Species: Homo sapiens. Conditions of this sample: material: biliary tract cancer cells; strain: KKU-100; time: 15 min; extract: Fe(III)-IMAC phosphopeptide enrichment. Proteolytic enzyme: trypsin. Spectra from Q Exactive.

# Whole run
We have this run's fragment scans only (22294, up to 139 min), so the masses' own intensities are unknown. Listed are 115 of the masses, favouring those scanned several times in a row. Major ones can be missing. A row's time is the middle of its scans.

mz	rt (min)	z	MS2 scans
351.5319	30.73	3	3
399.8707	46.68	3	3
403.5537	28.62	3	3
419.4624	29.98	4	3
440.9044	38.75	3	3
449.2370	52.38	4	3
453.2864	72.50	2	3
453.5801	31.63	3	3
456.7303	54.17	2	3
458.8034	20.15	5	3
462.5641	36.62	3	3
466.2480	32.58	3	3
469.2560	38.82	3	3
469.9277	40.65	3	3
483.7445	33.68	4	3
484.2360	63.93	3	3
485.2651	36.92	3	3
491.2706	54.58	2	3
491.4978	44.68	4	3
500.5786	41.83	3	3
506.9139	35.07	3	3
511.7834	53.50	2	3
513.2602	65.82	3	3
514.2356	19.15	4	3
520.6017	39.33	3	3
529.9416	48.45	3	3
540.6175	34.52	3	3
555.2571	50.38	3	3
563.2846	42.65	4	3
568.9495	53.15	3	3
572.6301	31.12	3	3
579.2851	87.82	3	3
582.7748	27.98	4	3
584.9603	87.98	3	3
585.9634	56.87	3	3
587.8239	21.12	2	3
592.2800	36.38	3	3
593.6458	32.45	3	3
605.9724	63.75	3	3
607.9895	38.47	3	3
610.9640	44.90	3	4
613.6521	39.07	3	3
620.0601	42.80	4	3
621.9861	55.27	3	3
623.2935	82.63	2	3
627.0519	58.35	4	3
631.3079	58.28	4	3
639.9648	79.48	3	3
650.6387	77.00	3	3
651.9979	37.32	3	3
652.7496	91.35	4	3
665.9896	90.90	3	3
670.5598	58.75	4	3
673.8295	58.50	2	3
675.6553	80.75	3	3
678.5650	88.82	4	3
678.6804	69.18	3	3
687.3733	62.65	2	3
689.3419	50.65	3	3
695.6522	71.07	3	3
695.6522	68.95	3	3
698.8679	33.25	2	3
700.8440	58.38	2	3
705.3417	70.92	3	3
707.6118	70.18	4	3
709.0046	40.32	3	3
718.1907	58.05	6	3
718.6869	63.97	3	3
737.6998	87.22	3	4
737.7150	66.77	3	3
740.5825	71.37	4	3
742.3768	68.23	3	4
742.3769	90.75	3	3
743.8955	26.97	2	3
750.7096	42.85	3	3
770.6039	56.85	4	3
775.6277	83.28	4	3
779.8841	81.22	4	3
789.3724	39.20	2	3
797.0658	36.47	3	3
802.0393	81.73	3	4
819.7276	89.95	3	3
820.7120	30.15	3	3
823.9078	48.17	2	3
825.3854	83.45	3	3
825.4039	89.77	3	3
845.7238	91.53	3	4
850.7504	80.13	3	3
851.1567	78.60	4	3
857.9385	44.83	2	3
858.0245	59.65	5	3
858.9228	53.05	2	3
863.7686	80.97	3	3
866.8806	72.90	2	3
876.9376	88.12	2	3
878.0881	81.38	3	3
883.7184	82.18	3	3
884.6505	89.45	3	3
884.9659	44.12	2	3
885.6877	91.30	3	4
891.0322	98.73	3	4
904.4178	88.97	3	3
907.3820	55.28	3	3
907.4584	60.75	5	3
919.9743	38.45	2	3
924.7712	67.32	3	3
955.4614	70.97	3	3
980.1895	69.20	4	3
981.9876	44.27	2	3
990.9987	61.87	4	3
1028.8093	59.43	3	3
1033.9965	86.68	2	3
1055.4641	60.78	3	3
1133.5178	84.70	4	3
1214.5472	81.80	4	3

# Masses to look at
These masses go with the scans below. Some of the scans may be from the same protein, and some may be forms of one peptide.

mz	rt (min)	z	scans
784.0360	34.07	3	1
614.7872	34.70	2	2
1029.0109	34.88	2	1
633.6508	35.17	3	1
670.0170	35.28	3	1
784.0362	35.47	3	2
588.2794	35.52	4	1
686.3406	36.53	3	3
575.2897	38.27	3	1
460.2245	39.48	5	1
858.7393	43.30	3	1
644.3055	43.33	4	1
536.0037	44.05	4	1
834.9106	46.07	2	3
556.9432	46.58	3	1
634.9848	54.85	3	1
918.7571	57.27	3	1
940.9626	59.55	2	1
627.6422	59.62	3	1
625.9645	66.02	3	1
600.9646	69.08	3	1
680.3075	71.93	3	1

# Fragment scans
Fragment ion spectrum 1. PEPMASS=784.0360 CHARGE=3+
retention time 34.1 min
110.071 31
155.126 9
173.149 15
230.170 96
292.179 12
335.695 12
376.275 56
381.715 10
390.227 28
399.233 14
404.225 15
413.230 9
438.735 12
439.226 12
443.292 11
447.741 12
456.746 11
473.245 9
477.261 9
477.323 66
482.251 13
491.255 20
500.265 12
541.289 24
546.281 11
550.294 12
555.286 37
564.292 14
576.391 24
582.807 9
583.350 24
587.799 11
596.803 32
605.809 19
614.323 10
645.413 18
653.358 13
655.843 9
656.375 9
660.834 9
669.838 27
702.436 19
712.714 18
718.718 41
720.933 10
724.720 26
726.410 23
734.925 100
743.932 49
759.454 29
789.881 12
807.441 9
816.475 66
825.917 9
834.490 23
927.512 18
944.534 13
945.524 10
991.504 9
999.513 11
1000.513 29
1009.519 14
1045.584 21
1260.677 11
Candidates, best first:
1) (+229.16)-GRAS(+79.97)SHSSQTQGGGS(+79.97)VTK(+229.16) (prob. 0.90)
2) (+229.16)-GRASS(+79.97)HSSQTQGGGS(+79.97)VTK(+229.16) (prob. 0.05)
Localization is not certain.
Source protein: Prelamin-A/C (LMNA, P02545)
Assignments for the leading candidate:
230.170: intact tag
477.323: y2
816.475: y7-H3PO4
376.275: y1
555.286: b9-H3PO4²⁺
110.071: imm H
759.454: y6-H3PO4
669.838: b11-H3PO4²⁺
576.391: y3
583.350: b4-H3PO4
1045.584: y9-H3PO4
491.255: b8-H3PO4²⁺
702.436: y5-H3PO4
605.809: b10-H3PO4²⁺
645.413: y4-H3PO4
404.225: b6-H3PO4²⁺
944.534: y8-H3PO4
335.695: b5-H3PO4²⁺
447.741: b7-H3PO4²⁺
292.179: b4-H3PO4²⁺
443.292: b2
1260.677: y11-H3PO4
807.441: b6-H3PO4

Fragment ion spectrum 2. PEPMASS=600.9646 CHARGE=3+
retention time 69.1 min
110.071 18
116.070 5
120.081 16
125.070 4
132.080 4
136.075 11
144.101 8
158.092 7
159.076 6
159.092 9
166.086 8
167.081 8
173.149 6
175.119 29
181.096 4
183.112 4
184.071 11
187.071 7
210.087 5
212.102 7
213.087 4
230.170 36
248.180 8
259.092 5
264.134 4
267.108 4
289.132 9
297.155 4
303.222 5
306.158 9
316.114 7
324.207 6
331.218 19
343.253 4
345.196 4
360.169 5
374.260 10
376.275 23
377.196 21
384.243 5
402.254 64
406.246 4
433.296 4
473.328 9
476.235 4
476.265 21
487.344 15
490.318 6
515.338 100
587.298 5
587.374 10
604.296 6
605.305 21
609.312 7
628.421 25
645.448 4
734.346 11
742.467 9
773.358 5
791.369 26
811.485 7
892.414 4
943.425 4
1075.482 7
Candidates, best first:
1) (+229.16)-TALINS(+79.97)TGEEVAMR (prob. 0.98)
Source protein: Prelamin-A/C (LMNA, P02545)
Assignments:
515.338: b3
402.254: b2
230.170: intact tag
175.119: y1
791.369: y7
628.421: b4
377.196: y3
605.305: y5
476.265: y4
331.218: b1
487.344: a3
734.346: y6
374.260: a2
306.158: y2
289.132: y2-NH3
742.467: b5
1075.482: y10-H3PO4
158.092: y1-NH3
316.114: internal-GEE
187.071: internal-GE
811.485: b6-H3PO4
159.076: internal-TG
303.222: a1
360.169: y3-NH3
259.092: internal-EE
587.298: y5-H2O
773.358: y7-H2O
384.243: b2-H2O
892.414: y8

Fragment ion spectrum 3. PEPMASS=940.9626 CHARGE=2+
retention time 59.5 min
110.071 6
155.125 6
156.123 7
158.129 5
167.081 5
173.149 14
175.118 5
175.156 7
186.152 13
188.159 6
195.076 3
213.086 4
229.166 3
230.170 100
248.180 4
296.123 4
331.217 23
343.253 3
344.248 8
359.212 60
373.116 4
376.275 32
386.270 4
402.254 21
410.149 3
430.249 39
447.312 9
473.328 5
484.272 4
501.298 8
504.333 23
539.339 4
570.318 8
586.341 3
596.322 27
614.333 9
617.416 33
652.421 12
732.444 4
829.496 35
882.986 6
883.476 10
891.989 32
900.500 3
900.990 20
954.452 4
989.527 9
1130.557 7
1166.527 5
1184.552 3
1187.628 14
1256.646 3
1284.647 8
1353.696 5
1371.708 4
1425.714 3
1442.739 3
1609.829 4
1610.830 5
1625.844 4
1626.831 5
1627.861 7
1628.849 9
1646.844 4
Candidates, best first:
1) (+229.16)-EAPS(+79.97)PTC(+57.02)PDLGAK(+229.16) (prob. 0.90)
2) (+229.16)-EAPSPT(+79.97)C(+57.02)PDLGAK(+229.16) (prob. 0.05)
Localization is not certain.
Source protein: E3 SUMO-protein ligase CBX4 (CBX4, O00257)
Assignments for the leading candidate:
230.170: intact tag
359.212: b1
430.249: b2
829.496: y6
617.416: y4
376.275: y1
596.322: b4-H3PO4
331.217: a1
504.333: y3
402.254: a2
1187.628: y9
989.527: y7
447.312: y2
1353.696: y11-H3PO4
1166.527: b9-H3PO4
213.086: internal-PD
732.444: y5
954.452: b7-H3PO4
373.116: internal-C(+57.02)PD
1256.646: y10-H3PO4

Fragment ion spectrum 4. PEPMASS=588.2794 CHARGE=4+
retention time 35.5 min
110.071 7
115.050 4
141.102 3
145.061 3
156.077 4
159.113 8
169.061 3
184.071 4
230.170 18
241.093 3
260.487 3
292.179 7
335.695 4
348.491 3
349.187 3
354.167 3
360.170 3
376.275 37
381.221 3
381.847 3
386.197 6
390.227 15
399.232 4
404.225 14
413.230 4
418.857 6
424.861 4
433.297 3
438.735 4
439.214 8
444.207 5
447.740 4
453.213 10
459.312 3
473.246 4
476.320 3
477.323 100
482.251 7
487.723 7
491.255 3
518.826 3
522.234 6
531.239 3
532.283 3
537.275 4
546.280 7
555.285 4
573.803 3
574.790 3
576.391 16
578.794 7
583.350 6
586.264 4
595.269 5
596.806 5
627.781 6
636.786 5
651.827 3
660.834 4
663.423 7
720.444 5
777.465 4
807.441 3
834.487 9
Candidates, best first:
1) (+229.16)-GRAS(+79.97)SHS(+79.97)SQTQGGGSVTK(+229.16) (prob. 0.45)
2) (+229.16)-GRAS(+79.97)SHSS(+79.97)QTQGGGSVTK(+229.16) (prob. 0.35)
3) (+229.16)-GRAS(+79.97)SHSSQT(+79.97)QGGGSVTK(+229.16) (prob. 0.15)
Localization is not certain.
Source protein: Prelamin-A/C (LMNA, P02545)
Assignments for the leading candidate:
477.323: y2
376.275: y1
230.170: intact tag
576.391: y3
404.225: b6-H3PO4²⁺
453.213: b6²⁺
834.487: y7
110.071: imm H
663.423: y4
487.723: b7-H3PO4²⁺
292.179: b4-H3PO4²⁺
583.350: b4-H3PO4
595.269: b9-H3PO4²⁺
720.444: y5
444.207: b6-H2O²⁺
335.695: b5-H3PO4²⁺
777.465: y6
115.050: internal-GG
531.239: b8-H3PO4²⁺
807.441: b6-H3PO4
145.061: internal-GS
459.312: y2-H2O

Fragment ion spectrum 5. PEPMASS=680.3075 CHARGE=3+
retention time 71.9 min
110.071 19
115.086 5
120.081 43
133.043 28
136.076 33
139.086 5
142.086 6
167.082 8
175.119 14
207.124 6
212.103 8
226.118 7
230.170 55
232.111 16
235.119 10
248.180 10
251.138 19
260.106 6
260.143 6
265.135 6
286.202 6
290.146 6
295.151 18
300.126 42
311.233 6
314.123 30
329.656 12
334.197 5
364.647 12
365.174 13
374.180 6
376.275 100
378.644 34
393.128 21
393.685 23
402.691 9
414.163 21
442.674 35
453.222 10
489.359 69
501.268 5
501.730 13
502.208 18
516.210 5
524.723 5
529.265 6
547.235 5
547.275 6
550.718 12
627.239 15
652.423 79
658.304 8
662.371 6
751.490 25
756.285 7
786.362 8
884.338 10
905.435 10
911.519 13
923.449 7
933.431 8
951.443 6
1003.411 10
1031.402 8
Candidates, best first: unidentified

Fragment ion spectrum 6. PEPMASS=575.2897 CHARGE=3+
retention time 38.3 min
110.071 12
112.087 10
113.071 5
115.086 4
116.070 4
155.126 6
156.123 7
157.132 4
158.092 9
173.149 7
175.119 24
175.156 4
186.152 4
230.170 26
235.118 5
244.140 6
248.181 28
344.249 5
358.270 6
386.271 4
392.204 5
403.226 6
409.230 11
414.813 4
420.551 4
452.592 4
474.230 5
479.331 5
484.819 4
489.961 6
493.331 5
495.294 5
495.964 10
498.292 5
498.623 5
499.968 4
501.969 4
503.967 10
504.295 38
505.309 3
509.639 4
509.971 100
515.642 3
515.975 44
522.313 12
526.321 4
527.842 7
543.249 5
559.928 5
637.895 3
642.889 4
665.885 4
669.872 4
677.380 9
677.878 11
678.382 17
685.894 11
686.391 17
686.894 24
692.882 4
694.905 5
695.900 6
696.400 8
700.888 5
Candidates, best first:
1) (+229.16)-RK(+229.16)LES(+79.97)TES(+79.97)R (prob. 0.90)
Source protein: Prelamin-A/C (LMNA, P02545)
Assignments:
230.170: intact tag
175.119: y1
112.087: imm R-NH3
158.092: y1-NH3
527.842: b5-H3PO4²⁺
244.140: y2-H3PO4
358.270: a1
474.230: y4-H3PO4
493.331: b4²⁺
642.889: b7-H3PO4²⁺
386.271: b1
484.819: b4-NH3²⁺

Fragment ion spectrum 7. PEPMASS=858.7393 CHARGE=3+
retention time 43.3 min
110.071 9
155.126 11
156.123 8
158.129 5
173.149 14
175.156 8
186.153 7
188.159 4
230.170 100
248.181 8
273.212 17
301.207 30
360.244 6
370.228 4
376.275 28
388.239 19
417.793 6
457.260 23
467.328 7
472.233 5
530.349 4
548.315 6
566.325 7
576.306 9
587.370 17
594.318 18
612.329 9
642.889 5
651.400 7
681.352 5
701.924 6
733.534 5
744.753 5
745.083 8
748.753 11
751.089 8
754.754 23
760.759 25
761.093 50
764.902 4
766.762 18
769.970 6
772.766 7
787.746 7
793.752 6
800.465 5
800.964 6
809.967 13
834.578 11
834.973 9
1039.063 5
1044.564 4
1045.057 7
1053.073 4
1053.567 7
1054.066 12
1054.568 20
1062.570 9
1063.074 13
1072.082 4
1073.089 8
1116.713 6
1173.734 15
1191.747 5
Candidates, best first:
1) (+229.16)-ASSHS(+79.97)S(+79.97)QTQGGGS(+79.97)VTK(+229.16)K(+229.16) (prob. 0.80)
2) (+229.16)-ASS(+79.97)HSS(+79.97)QTQGGGS(+79.97)VTK(+229.16)K(+229.16) (prob. 0.10)
3) (+229.16)-ASSHS(+79.97)SQT(+79.97)QGGGS(+79.97)VTK(+229.16)K(+229.16) (prob. 0.05)
Localization is not certain.
Source protein: Prelamin-A/C (LMNA, P02545)
Assignments for the leading candidate:
230.170: intact tag
301.207: b1
376.275: y1
457.260: b3-H2O
388.239: b2
594.318: b4-H2O
273.212: a1
587.370: y8-H3PO4²⁺
1173.734: y8-H3PO4
834.578: y3
110.071: imm H
612.329: b4
467.328: y4²⁺
651.400: y9-H3PO4²⁺
417.793: y3²⁺
360.244: a2
1116.713: y7-H3PO4
701.924: y10-H3PO4²⁺
733.534: y2
681.352: b5-H3PO4
370.228: b2-H2O
530.349: y6-H3PO4²⁺

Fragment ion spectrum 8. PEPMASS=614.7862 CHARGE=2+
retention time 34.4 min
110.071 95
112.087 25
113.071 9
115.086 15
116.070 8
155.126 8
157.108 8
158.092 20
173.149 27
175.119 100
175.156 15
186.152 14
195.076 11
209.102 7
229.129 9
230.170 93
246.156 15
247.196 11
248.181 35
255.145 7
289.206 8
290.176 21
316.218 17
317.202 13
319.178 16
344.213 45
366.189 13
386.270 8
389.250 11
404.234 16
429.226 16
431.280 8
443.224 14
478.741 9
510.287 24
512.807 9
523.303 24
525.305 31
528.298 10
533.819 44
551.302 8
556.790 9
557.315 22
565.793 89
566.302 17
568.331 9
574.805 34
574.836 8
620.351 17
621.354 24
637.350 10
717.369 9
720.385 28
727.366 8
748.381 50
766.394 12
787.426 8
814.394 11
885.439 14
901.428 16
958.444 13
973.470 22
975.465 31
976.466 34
Candidates, best first:
1) (+229.16)-SSFS(+79.97)QHAR (prob. 0.99)
Source protein: Prelamin-A/C (LMNA, P02545)
Assignments:
175.119: y1
110.071: imm H
230.170: intact tag
565.793: precursor-H3PO4²⁺
748.381: b5-H3PO4
112.087: imm R-NH3
523.303: a3
158.092: y1-NH3
404.234: b2
246.156: y2
443.224: b6-H3PO4²⁺
885.439: b6-H3PO4
366.189: y3-NH3
317.202: b1
814.394: y7-H3PO4
478.741: b7-H3PO4²⁺
229.129: y2-NH3
289.206: a1
157.108: y1-H2O
551.302: b3
727.366: y6-H3PO4

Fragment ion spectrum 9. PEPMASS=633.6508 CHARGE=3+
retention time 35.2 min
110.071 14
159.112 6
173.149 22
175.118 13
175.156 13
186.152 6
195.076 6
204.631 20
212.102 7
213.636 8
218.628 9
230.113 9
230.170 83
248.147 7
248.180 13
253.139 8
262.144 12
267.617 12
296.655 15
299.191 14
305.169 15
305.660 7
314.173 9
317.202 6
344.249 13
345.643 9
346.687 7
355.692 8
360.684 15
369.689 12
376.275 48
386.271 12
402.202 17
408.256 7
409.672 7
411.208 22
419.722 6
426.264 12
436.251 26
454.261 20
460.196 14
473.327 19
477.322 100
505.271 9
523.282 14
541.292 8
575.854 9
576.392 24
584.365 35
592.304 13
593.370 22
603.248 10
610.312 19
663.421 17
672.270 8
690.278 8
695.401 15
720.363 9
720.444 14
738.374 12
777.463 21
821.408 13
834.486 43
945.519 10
Relative to scan 1, the neutral mass is about 451.16 Da lighter. Shared peaks include scan 1's y1, y2 and y3.
Candidates, best first:
1) (+229.16)-S(+79.97)HSSQTQGGGSVTK(+229.16) (prob. 0.70)
2) (+229.16)-SHSS(+79.97)QTQGGGSVTK(+229.16) (prob. 0.20)
3) (+229.16)-SHS(+79.97)SQTQGGGSVTK(+229.16) (prob. 0.10)
Localization is not certain.
Source protein: Prelamin-A/C (LMNA, P02545)
Assignments for the leading candidate:
477.322: y2
230.170: intact tag
376.275: y1
834.486: y7
436.251: b2-H3PO4
576.392: y3
777.463: y6
610.312: b4-H3PO4
663.421: y4
523.282: b3-H3PO4
110.071: imm H
460.196: b6-H2O²⁺
720.444: y5
369.689: b5-H3PO4²⁺
262.144: b3-H3PO4²⁺
738.374: b5-H3PO4
267.617: b2²⁺
945.519: y8-NH3
603.248: b3-H2O
218.628: b2-H3PO4²⁺
345.643: b4-H2O²⁺
230.113: internal-QT
690.278: b4-H2O
212.102: internal-QT-H2O
305.660: b4-H3PO4²⁺
409.672: b5-H2O²⁺

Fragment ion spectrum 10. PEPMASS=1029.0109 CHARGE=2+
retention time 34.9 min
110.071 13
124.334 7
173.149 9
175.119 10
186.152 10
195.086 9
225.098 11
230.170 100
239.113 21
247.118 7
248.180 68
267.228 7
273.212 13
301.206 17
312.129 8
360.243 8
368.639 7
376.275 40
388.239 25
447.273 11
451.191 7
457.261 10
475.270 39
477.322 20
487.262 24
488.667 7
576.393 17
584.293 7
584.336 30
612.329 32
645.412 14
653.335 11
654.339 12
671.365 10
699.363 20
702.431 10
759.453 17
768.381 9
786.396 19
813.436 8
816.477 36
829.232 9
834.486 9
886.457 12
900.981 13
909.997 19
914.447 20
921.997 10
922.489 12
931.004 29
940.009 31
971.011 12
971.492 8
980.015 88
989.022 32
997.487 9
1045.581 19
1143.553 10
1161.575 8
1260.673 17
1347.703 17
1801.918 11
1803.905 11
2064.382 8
Compared with scan 1, the neutral mass is about 293.08 Da lighter. Recurring here: that scan's y1, y2 and y3.
Candidates, best first:
1) (+229.16)-ASSHSSQTQGGGS(+79.97)VTK(+229.16) (prob. 0.99)
Source protein: Prelamin-A/C (LMNA, P02545)
Assignments:
230.170: intact tag
980.015: precursor-H3PO4²⁺
376.275: y1
475.270: b3
816.477: y7-H3PO4
612.329: b4
584.336: a4
388.239: b2
914.447: b7
699.363: b5
477.322: y2
786.396: b6
1045.581: y9-H3PO4
1347.703: y12-H3PO4
759.453: y6-H3PO4
301.206: b1
1260.673: y11-H3PO4
576.393: y3
645.412: y4-H3PO4
273.212: a1
110.071: imm H
886.457: a7
447.273: a3
225.098: internal-SH
1143.553: b9
671.365: a5
457.261: b3-H2O
702.431: y5-H3PO4
997.487: b8-H2O
768.381: b6-H2O
360.243: a2
312.129: internal-SSH

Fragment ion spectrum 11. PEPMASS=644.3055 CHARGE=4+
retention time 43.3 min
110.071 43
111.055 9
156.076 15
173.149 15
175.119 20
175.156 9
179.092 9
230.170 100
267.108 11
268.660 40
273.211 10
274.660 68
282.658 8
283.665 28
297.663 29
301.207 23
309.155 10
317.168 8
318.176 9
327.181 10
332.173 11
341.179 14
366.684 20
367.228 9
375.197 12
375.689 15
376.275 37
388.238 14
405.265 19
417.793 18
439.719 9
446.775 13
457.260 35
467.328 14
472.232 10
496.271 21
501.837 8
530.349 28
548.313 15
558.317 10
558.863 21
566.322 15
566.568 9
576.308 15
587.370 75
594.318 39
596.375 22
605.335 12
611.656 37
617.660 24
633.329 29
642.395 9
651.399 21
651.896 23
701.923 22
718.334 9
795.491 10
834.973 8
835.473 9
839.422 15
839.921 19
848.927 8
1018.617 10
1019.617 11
Against scan 10, the neutral mass is about 517.19 Da heavier. Shared peaks include that scan's b1, b2 and y1.
Candidates, best first:
1) (+229.16)-ASS(+79.97)HSS(+79.97)QTQGGGS(+79.97)VTK(+229.16)K(+229.16) (prob. 0.75)
2) (+229.16)-ASS(+79.97)HS(+79.97)SQTQGGGS(+79.97)VTK(+229.16)K(+229.16) (prob. 0.10)
3) (+229.16)-ASS(+79.97)HSSQT(+79.97)QGGGS(+79.97)VTK(+229.16)K(+229.16) (prob. 0.05)
4) (+229.16)-ASSHS(+79.97)S(+79.97)QTQGGGS(+79.97)VTK(+229.16)K(+229.16) (prob. 0.05)
Localization is not certain.
Source protein: Prelamin-A/C (LMNA, P02545)
Assignments for the leading candidate:
230.170: intact tag
587.370: y8-H3PO4²⁺
110.071: imm H
594.318: b4-H3PO4
376.275: y1
457.260: b3-H3PO4
297.663: b4-H3PO4²⁺
530.349: y6-H3PO4²⁺
301.207: b1
651.896: y9-H3PO4²⁺ iso1
701.923: y10-H3PO4²⁺
651.399: y9-H3PO4²⁺
558.863: y7-H3PO4²⁺
417.793: y3²⁺
467.328: y4²⁺
388.238: b2
341.179: b5-H3PO4²⁺
273.211: a1
501.837: y5-H3PO4²⁺

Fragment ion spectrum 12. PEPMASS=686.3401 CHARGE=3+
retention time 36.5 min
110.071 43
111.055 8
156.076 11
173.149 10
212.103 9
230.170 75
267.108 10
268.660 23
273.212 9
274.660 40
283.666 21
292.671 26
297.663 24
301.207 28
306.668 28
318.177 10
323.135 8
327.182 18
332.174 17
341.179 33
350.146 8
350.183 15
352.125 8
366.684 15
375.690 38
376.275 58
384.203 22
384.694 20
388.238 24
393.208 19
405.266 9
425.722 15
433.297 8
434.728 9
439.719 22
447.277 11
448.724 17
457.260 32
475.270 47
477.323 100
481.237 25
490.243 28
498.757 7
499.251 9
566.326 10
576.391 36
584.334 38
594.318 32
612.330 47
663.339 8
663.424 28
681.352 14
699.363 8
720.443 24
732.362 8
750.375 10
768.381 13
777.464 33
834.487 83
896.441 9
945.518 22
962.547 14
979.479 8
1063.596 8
Same neutral mass as scan 10, at another charge, but 2 min later. A modification may sit on another residue here, which would move the fragments between the two sites. Shared peaks include that scan's b1, b2, b3, b4, b5, y1, y2 and y3.
Candidates, best first:
1) (+229.16)-ASSHSS(+79.97)QTQGGGSVTK(+229.16) (prob. 0.95)
2) (+229.16)-ASSHS(+79.97)SQTQGGGSVTK(+229.16) (prob. 0.05)
Localization is not certain.
Source protein: Prelamin-A/C (LMNA, P02545)
Assignments for the leading candidate:
477.323: y2
834.487: y7
230.170: intact tag
376.275: y1
612.330: b4
475.270: b3
110.071: imm H
584.334: a4
576.391: y3
341.179: b5-H2O²⁺
777.464: y6
594.318: b4-H2O
457.260: b3-H2O
301.207: b1
306.668: b4²⁺
663.424: y4
388.238: b2
297.663: b4-H2O²⁺
720.443: y5
945.518: y8-NH3
384.694: b6-H3PO4²⁺
448.724: b7-H3PO4²⁺
350.183: b5²⁺
681.352: b5-H2O
962.547: y8
768.381: b6-H3PO4
447.277: a3
499.251: b8-H3PO4²⁺
273.212: a1
896.441: b7-H3PO4
1063.596: y9
699.363: b5

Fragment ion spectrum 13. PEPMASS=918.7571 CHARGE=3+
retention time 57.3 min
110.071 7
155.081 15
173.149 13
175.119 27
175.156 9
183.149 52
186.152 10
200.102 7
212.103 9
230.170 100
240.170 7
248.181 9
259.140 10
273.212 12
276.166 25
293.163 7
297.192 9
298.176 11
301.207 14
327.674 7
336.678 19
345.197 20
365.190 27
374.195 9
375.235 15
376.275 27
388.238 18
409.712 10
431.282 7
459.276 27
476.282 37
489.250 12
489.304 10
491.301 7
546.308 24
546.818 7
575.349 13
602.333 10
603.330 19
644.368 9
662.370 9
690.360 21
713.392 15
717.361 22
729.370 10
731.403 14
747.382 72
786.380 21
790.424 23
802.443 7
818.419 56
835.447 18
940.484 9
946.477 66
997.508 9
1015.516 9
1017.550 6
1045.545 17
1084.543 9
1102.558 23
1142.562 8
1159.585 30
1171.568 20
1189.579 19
Candidates, best first:
1) (+229.16)-ASASGSGAQVGGPISSGSS(+79.97)ASS(+79.97)VTVTR (prob. 0.20)
2) (+229.16)-ASASGSGAQVGGPISSGS(+79.97)SASS(+79.97)VTVTR (prob. 0.20)
3) (+229.16)-ASASGSGAQVGGPISS(+79.97)GSSASS(+79.97)VTVTR (prob. 0.15)
4) (+229.16)-ASASGSGAQVGGPISSGSS(+79.97)AS(+79.97)SVTVTR (prob. 0.10)
5) another sequence or form (prob. 0.35)
Localization is not certain.
Source protein: Prelamin-A/C (LMNA, P02545), if the peptide is right
Assignments for the leading candidate:
230.170: intact tag
747.382: b7
946.477: b9
818.419: b8
476.282: y4
1159.585: b12
175.119: y1
459.276: b3
276.166: y2
546.308: b4
1102.558: b11
790.424: a8
690.360: b6
603.330: b5
388.238: b2
1045.545: b10
155.081: internal-GP
375.235: y3
301.207: b1
731.403: y7-H3PO4
575.349: y5
273.212: a1
298.176: internal-PIS
259.140: y2-NH3
729.370: b7-H2O
644.368: y6-H3PO4
212.103: internal-GGP
662.370: a6
1142.562: b12-NH3
200.102: internal-AQ
802.443: y8-H3PO4
431.282: a3
1017.550: a10

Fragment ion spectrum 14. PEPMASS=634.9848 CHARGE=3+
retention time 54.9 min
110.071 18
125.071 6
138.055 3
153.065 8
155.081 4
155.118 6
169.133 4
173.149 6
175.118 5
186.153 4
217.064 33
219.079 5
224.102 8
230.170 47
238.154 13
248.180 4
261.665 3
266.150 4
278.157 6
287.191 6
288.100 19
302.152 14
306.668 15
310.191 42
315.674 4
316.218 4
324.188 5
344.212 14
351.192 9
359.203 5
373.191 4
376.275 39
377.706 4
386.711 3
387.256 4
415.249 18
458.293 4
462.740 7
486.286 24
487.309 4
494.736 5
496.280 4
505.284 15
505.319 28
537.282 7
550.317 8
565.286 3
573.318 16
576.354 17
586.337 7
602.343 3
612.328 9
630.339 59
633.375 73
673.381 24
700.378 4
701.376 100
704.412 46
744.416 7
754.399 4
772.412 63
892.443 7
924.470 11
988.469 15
Candidates, best first:
1) (+229.16)-NAASGAAM(+15.99)S(+79.97)LAGAEK(+229.16) (prob. 0.99)
Source protein: Amino acid transporter heavy chain SLC3A2 (SLC3A2, P08195)
Assignments:
701.376: b6
633.375: y4
772.412: b7
630.339: b5
230.170: intact tag
704.412: y5
376.275: y1
505.319: y2
486.286: b3
673.381: a6
415.249: b2
576.354: y3
573.318: b4
988.469: b9-H3PO4
344.212: b1
612.328: b5-H2O
744.416: a7
219.079: internal-AM(+15.99)
487.309: y2-H2O
754.399: b7-H2O
387.256: a2
458.293: a3
316.218: a1
602.343: a5

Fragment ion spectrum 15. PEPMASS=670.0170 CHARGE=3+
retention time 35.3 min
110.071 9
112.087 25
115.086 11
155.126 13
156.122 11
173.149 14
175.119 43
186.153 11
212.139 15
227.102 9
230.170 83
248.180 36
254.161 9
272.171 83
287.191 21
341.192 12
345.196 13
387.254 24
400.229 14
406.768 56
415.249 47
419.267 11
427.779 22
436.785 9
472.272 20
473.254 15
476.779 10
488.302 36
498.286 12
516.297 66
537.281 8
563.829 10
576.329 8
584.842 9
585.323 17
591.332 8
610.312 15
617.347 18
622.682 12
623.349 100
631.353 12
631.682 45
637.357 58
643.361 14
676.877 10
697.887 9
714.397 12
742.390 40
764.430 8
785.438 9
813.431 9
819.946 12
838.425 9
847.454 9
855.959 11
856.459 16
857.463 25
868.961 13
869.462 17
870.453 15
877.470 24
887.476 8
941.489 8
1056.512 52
Candidates, best first:
1) (+229.16)-GQTPEAGADK(+229.16)RS(+79.97)PR (prob. 0.99)
Source protein: Sperm-associated antigen 1 (SPAG1, Q07617)
Assignments:
230.170: intact tag
272.171: y2
516.297: b3
637.357: precursor-H3PO4³⁺
1056.512: b9
415.249: b2
175.119: y1
742.390: b5
488.302: a3
112.087: imm R-NH3
387.254: a2
427.779: y5-H3PO4²⁺
287.191: b1
870.453: b7
714.397: a5
819.946: b12-H3PO4²⁺
498.286: b3-H2O
341.192: y3-H3PO4
227.102: internal-PE
785.438: b11²⁺
254.161: y2-H2O
697.887: y11-H3PO4²⁺
584.842: y9-H3PO4²⁺
813.431: b6
941.489: b8

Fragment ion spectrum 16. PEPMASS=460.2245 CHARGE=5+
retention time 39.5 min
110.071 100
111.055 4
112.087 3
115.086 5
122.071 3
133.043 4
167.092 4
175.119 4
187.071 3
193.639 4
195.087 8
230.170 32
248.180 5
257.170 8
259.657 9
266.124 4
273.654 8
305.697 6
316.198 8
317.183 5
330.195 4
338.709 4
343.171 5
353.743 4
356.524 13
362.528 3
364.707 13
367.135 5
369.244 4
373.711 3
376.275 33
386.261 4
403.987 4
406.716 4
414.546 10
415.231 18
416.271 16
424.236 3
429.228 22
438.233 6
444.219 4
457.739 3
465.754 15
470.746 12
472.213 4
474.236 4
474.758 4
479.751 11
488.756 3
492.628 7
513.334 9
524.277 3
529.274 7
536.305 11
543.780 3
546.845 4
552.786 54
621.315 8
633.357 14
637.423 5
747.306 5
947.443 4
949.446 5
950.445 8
Candidates, best first:
1) (+229.16)-RC(+57.02)LS(+79.97)ETHGEREPC(+57.02)K(+229.16) (prob. 0.90)
2) (+229.16)-RC(+57.02)LSET(+79.97)HGEREPC(+57.02)K(+229.16) (prob. 0.05)
Localization is not certain.
Source protein: E3 SUMO-protein ligase CBX4 (CBX4, O00257)
Assignments for the leading candidate:
110.071: imm H
552.786: y7²⁺
376.275: y1
230.170: intact tag
429.228: b5-H3PO4²⁺
633.357: y3
364.707: b4-H3PO4²⁺
536.305: y2
479.751: b6-H3PO4²⁺
414.546: y8³⁺
273.654: b2²⁺
195.087: internal-HG
621.315: y8²⁺
529.274: b2-NH3
317.183: y3²⁺
343.171: internal-GER
167.092: internal-HG-CO
472.213: internal-GERE
133.043: imm C(cam)
330.195: b3²⁺
193.639: b1²⁺
524.277: y6²⁺
112.087: imm R-NH3
543.780: y7-H2O²⁺
187.071: internal-GE

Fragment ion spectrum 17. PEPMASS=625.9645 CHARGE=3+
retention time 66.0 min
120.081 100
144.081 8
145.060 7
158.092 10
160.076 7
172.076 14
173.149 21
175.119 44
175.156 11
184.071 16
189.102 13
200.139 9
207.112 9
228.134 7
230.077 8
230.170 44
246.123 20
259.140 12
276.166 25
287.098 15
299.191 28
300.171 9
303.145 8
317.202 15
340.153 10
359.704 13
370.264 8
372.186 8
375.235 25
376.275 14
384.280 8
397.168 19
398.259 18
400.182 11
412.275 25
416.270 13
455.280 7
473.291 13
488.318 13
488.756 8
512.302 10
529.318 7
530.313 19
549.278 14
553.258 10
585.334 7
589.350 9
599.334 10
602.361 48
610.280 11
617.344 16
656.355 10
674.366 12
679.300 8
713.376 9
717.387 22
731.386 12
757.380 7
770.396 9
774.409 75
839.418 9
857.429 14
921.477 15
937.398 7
Candidates, best first:
1) (+229.16)-SVGGSGGGS(+79.97)FGDNLVTR (prob. 0.90)
2) (+229.16)-S(+79.97)VGGSGGGSFGDNLVTR (prob. 0.10)
Localization is not certain.
Source protein: Prelamin-A/C (LMNA, P02545)
Assignments for the leading candidate:
120.081: imm F
774.409: y7
602.361: y5
230.170: intact tag
175.119: y1
276.166: y2
375.235: y3
717.387: y6
530.313: b4
398.259: b2-H2O
617.344: b5
287.098: internal-GDN
317.202: b1
921.477: y8
857.429: b9-H3PO4
416.270: b2
473.291: b3
488.318: y4
731.386: b7
674.366: b6
259.140: y2-NH3
400.182: internal-GDNL
158.092: y1-NH3
599.334: b5-H2O
656.355: b6-H2O
512.302: b4-H2O
200.139: internal-NL-CO
713.376: b7-H2O
589.350: a5
770.396: b8-H2O
230.077: internal-DN
145.060: internal-GS
455.280: b3-H2O
585.334: y5-NH3
937.398: b9-H2O
228.134: internal-NL
757.380: y7-NH3

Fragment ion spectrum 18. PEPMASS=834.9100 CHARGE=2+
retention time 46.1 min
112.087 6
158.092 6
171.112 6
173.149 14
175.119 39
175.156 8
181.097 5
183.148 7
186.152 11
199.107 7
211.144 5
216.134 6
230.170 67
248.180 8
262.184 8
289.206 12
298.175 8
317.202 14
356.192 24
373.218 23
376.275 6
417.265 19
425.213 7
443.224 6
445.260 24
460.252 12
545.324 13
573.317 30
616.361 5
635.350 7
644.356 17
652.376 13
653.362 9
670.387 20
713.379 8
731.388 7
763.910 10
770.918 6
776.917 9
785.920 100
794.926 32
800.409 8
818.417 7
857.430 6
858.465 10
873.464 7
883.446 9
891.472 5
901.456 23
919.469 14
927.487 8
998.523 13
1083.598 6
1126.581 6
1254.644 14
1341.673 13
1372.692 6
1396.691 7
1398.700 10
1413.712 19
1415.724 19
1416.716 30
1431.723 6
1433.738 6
Candidates, best first:
1) (+229.16)-SGAQASST(+79.97)PLSPTR (prob. 0.90)
2) (+229.16)-SGAQASS(+79.97)TPLSPTR (prob. 0.05)
Localization is not certain.
Source protein: Prelamin-A/C (LMNA, P02545)
Assignments for the leading candidate:
785.920: precursor-H3PO4²⁺
230.170: intact tag
175.119: y1
573.317: b4
356.192: y3-NH3
445.260: b3
373.218: y3
901.456: b8-H3PO4
670.387: y6
417.265: a3
644.356: b5
1254.644: y13-H3PO4
317.202: b1
545.324: a4
652.376: y6-H2O
289.206: a1
460.252: y4
653.362: y6-NH3
713.379: b6-H2O
800.409: b7-H2O
927.487: y9-H3PO4
298.175: internal-PLS
818.417: b7
731.388: b6
183.148: internal-PL-CO
199.107: internal-PT
443.224: y4-NH3
1126.581: y11-H3PO4
171.112: internal-PT-CO
112.087: imm R-NH3
158.092: y1-NH3
616.361: a5
181.097: internal-PT-H2O
211.144: internal-PL

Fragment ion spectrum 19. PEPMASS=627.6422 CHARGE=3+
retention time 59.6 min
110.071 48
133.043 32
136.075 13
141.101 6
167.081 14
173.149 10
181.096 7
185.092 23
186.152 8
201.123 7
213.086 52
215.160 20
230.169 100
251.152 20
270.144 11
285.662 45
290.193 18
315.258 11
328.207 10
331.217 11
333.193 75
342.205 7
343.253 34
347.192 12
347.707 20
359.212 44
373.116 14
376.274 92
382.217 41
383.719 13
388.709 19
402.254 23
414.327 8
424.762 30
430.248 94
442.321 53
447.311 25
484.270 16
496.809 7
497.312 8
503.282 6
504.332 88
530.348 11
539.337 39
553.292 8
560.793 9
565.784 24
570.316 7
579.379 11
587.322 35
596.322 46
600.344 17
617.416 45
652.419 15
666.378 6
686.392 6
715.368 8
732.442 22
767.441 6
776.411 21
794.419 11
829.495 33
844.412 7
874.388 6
The same neutral mass as scan 3, in a different charge state and at about the same time. The peaks in common include that scan's b1, b2, y1, y2, y3, y4, y5 and y6.
Candidates, best first:
1) (+229.16)-EAPS(+79.97)PTC(+57.02)PDLGAK(+229.16) (prob. 0.90)
Source protein: E3 SUMO-protein ligase CBX4 (CBX4, O00257)
Assignments:
230.169: intact tag
430.248: b2
376.274: y1
504.332: y3
596.322: b4-H3PO4
617.416: y4
359.212: b1
829.495: y6
133.043: imm C(cam)
447.311: y2
402.254: a2
732.442: y5
373.116: internal-C(+57.02)PD
331.217: a1
794.419: b6-H3PO4
874.388: b6-H2O

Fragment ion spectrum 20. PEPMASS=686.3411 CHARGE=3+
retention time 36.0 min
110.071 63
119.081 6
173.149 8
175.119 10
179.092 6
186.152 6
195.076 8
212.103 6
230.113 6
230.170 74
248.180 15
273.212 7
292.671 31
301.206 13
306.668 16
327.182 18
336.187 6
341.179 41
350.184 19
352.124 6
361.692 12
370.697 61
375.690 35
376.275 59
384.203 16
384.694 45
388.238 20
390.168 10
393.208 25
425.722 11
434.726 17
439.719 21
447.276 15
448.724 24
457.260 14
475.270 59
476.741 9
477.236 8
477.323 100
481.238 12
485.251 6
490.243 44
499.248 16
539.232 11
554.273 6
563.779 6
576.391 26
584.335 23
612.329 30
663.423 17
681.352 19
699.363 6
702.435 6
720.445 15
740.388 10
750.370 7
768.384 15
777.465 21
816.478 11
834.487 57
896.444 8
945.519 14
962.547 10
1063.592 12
The same precursor as scan 12. The peaks in common include scan 12's y2, y3, y4, y5, y6, y7, y8 and y9.
Candidates, best first:
1) (+229.16)-ASSHSS(+79.97)QTQGGGSVTK(+229.16) (prob. 0.80)
2) (+229.16)-ASSHS(+79.97)SQTQGGGSVTK(+229.16) (prob. 0.20)
Localization is not certain.
Source protein: Prelamin-A/C (LMNA, P02545)
Assignments for the leading candidate:
477.323: y2
230.170: intact tag
110.071: imm H
376.275: y1
475.270: b3
834.487: y7
384.694: b6-H3PO4²⁺
341.179: b5-H2O²⁺
612.329: b4
576.391: y3
448.724: b7-H3PO4²⁺
584.335: a4
777.465: y6
388.238: b2
350.184: b5²⁺
681.352: b5-H2O
663.423: y4
499.248: b8-H3PO4²⁺
306.668: b4²⁺
768.384: b6-H3PO4
447.276: a3
720.445: y5
457.260: b3-H2O
945.519: y8-NH3
301.206: b1
1063.592: y9
816.478: y7-H2O
539.232: b8-H2O²⁺
962.547: y8
896.444: b7-H3PO4
273.212: a1
699.363: b5
230.113: internal-QT
702.435: y5-H2O
212.103: internal-QT-H2O

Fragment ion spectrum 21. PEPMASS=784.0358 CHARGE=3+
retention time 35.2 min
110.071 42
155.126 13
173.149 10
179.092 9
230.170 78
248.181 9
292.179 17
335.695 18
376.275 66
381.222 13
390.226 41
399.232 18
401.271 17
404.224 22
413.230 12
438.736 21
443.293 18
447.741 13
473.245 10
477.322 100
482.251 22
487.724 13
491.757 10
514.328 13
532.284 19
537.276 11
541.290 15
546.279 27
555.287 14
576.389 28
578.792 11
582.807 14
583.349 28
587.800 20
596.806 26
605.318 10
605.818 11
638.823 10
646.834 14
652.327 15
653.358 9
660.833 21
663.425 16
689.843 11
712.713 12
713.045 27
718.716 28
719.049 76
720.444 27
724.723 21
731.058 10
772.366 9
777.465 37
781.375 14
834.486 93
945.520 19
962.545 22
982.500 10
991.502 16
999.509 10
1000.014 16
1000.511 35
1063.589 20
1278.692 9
The same precursor as scan 1. A modification may sit on another residue here, which would move the fragments between the two sites. Shared peaks include scan 1's b2, y1, y2 and y3.
Candidates, best first:
1) (+229.16)-GRAS(+79.97)SHS(+79.97)SQTQGGGSVTK(+229.16) (prob. 0.75)
2) (+229.16)-GRAS(+79.97)SHSS(+79.97)QTQGGGSVTK(+229.16) (prob. 0.05)
3) (+229.16)-GRASS(+79.97)HS(+79.97)SQTQGGGSVTK(+229.16) (prob. 0.05)
Localization is not certain.
Source protein: Prelamin-A/C (LMNA, P02545)
Assignments for the leading candidate:
477.322: y2
834.486: y7
230.170: intact tag
376.275: y1
110.071: imm H
777.465: y6
576.389: y3
583.349: b4-H3PO4
720.444: y5
404.224: b6-H3PO4²⁺
962.545: y8
1063.589: y9
945.520: y8-NH3
443.293: b2
335.695: b5-H3PO4²⁺
292.179: b4-H3PO4²⁺
663.425: y4
487.724: b7-H3PO4²⁺
514.328: b3
1278.692: y11

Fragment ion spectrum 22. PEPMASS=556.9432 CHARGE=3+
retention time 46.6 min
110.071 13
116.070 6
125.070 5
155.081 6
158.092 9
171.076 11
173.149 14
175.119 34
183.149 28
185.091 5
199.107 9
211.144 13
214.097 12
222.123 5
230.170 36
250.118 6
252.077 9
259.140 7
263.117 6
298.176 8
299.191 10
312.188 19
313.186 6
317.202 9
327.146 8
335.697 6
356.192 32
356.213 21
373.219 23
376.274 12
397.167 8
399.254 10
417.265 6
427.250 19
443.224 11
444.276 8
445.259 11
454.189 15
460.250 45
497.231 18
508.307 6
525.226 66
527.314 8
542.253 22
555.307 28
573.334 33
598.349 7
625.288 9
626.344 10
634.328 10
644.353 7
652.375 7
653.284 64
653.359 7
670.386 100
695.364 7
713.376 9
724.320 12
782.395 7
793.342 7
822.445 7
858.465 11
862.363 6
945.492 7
Same neutral mass as scan 18, at another charge. A modification may sit on another residue here, which would move the fragments between the two sites. Recurring here: that scan's y1, y3, y4 and y6.
Candidates, best first:
1) (+229.16)-S(+79.97)GAQASSTPLSPTR (prob. 0.99)
Source protein: Prelamin-A/C (LMNA, P02545)
Assignments:
670.386: y6
525.226: b3
653.284: b4
460.250: y4
230.170: intact tag
175.119: y1
573.334: y5
356.192: y3-NH3
183.149: internal-PL-CO
555.307: b4-H3PO4
373.219: y3
356.213: b2-H3PO4
312.188: internal-TPL
427.250: b3-H3PO4
497.231: a3
454.189: b2
211.144: internal-PL
724.320: b5
443.224: y4-NH3
858.465: y8
626.344: b5-H3PO4
713.376: b6-H3PO4
625.288: a4
158.092: y1-NH3
199.107: internal-TP
397.167: b1
298.176: internal-PLS
793.342: b6-H2O
653.359: y6-NH3
945.492: y9
652.375: y6-H2O
259.140: y2-NH3
335.697: y6²⁺
185.091: internal-SP

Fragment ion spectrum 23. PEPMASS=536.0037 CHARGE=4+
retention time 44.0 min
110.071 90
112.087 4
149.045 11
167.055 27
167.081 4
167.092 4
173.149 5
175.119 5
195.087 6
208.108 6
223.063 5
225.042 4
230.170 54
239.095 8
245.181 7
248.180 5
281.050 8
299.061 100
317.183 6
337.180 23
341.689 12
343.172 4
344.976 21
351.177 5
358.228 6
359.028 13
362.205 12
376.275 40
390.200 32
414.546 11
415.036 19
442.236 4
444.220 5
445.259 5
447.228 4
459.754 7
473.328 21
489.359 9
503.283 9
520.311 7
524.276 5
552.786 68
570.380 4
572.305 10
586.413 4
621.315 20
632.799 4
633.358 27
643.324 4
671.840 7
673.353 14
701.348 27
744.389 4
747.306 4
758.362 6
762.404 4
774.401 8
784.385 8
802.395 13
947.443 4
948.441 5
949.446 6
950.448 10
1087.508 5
Against scan 16, this peptide measures about 156.10 Da lighter. Recurring here: that scan's y1, y3, y3²⁺, y6²⁺, y7²⁺, y8²⁺ and y8³⁺.
Candidates, best first:
1) (+229.16)-C(+57.02)LS(+79.97)ETHGEREPC(+57.02)K(+229.16) (prob. 0.99)
Source protein: E3 SUMO-protein ligase CBX4 (CBX4, O00257)
Assignments:
110.071: imm H
552.786: y7²⁺
230.170: intact tag
376.275: y1
390.200: b1
701.348: b4-H3PO4
633.358: y3
621.315: y8²⁺
802.395: b5-H3PO4
362.205: a1
414.546: y8³⁺
572.305: b3-H3PO4
503.283: b2
459.754: y5²⁺
671.840: y9²⁺
195.087: internal-HG
317.183: y3²⁺
524.276: y6²⁺
167.092: internal-HG-CO
343.172: internal-GER
112.087: imm R-NH3
762.404: y4
744.389: y4-H2O

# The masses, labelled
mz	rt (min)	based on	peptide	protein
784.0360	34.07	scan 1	(+229.16)-GRAS(+79.97)SHSSQTQGGGS(+79.97)VTK(+229.16) (site uncertain)	LMNA
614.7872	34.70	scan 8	(+229.16)-SSFS(+79.97)QHAR	LMNA
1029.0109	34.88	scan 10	(+229.16)-ASSHSSQTQGGGS(+79.97)VTK(+229.16)	LMNA
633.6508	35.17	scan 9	(+229.16)-S(+79.97)HSSQTQGGGSVTK(+229.16) (site uncertain)	LMNA
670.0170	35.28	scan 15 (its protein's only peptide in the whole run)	(+229.16)-GQTPEAGADK(+229.16)RS(+79.97)PR	SPAG1 (rests on one peptide)
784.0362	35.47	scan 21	(+229.16)-GRAS(+79.97)SHS(+79.97)SQTQGGGSVTK(+229.16) (site uncertain)	LMNA
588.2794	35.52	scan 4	(+229.16)-GRAS(+79.97)SHS(+79.97)SQTQGGGSVTK(+229.16) (site uncertain)	LMNA
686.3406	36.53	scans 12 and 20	(+229.16)-ASSHSS(+79.97)QTQGGGSVTK(+229.16) (site uncertain)	LMNA
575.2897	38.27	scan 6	(+229.16)-RK(+229.16)LES(+79.97)TES(+79.97)R	LMNA
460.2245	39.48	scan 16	(+229.16)-RC(+57.02)LS(+79.97)ETHGEREPC(+57.02)K(+229.16) (site uncertain)	CBX4
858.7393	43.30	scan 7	(+229.16)-ASSHS(+79.97)S(+79.97)QTQGGGS(+79.97)VTK(+229.16)K(+229.16) (site uncertain)	LMNA
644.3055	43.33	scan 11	(+229.16)-ASS(+79.97)HSS(+79.97)QTQGGGS(+79.97)VTK(+229.16)K(+229.16) (site uncertain)	LMNA
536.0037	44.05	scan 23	(+229.16)-C(+57.02)LS(+79.97)ETHGEREPC(+57.02)K(+229.16)	CBX4
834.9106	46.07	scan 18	(+229.16)-SGAQASST(+79.97)PLSPTR (site uncertain)	LMNA
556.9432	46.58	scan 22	(+229.16)-S(+79.97)GAQASSTPLSPTR	LMNA
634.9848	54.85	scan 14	(+229.16)-NAASGAAM(+15.99)S(+79.97)LAGAEK(+229.16)	SLC3A2
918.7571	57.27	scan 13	(+229.16)-ASASGSGAQVGGPISSGSS(+79.97)ASS(+79.97)VTVTR (only a guess)	LMNA, if the peptide is right
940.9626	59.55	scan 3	(+229.16)-EAPS(+79.97)PTC(+57.02)PDLGAK(+229.16) (site uncertain)	CBX4
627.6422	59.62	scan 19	(+229.16)-EAPS(+79.97)PTC(+57.02)PDLGAK(+229.16)	CBX4
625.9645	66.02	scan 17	(+229.16)-SVGGSGGGS(+79.97)FGDNLVTR (site uncertain)	LMNA
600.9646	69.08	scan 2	(+229.16)-TALINS(+79.97)TGEEVAMR	LMNA
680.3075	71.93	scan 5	unassigned	-

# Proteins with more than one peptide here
- Scans 1, 2, 4, 6, 7, 8, 9, 10, 11, 12, 17, 18, 20, 21 and 22: 9 peptides of Prelamin-A/C (LMNA, P02545). These scans cover residues 12-25, 400-435, 528-541 and 628-644 of its 664 residues. Scan 13 may belong here too.
- Scans 3, 16, 19 and 23: 3 peptides of E3 SUMO-protein ligase CBX4 (CBX4, O00257). These scans cover residues 179-191 and 412-425 of its 560 residues.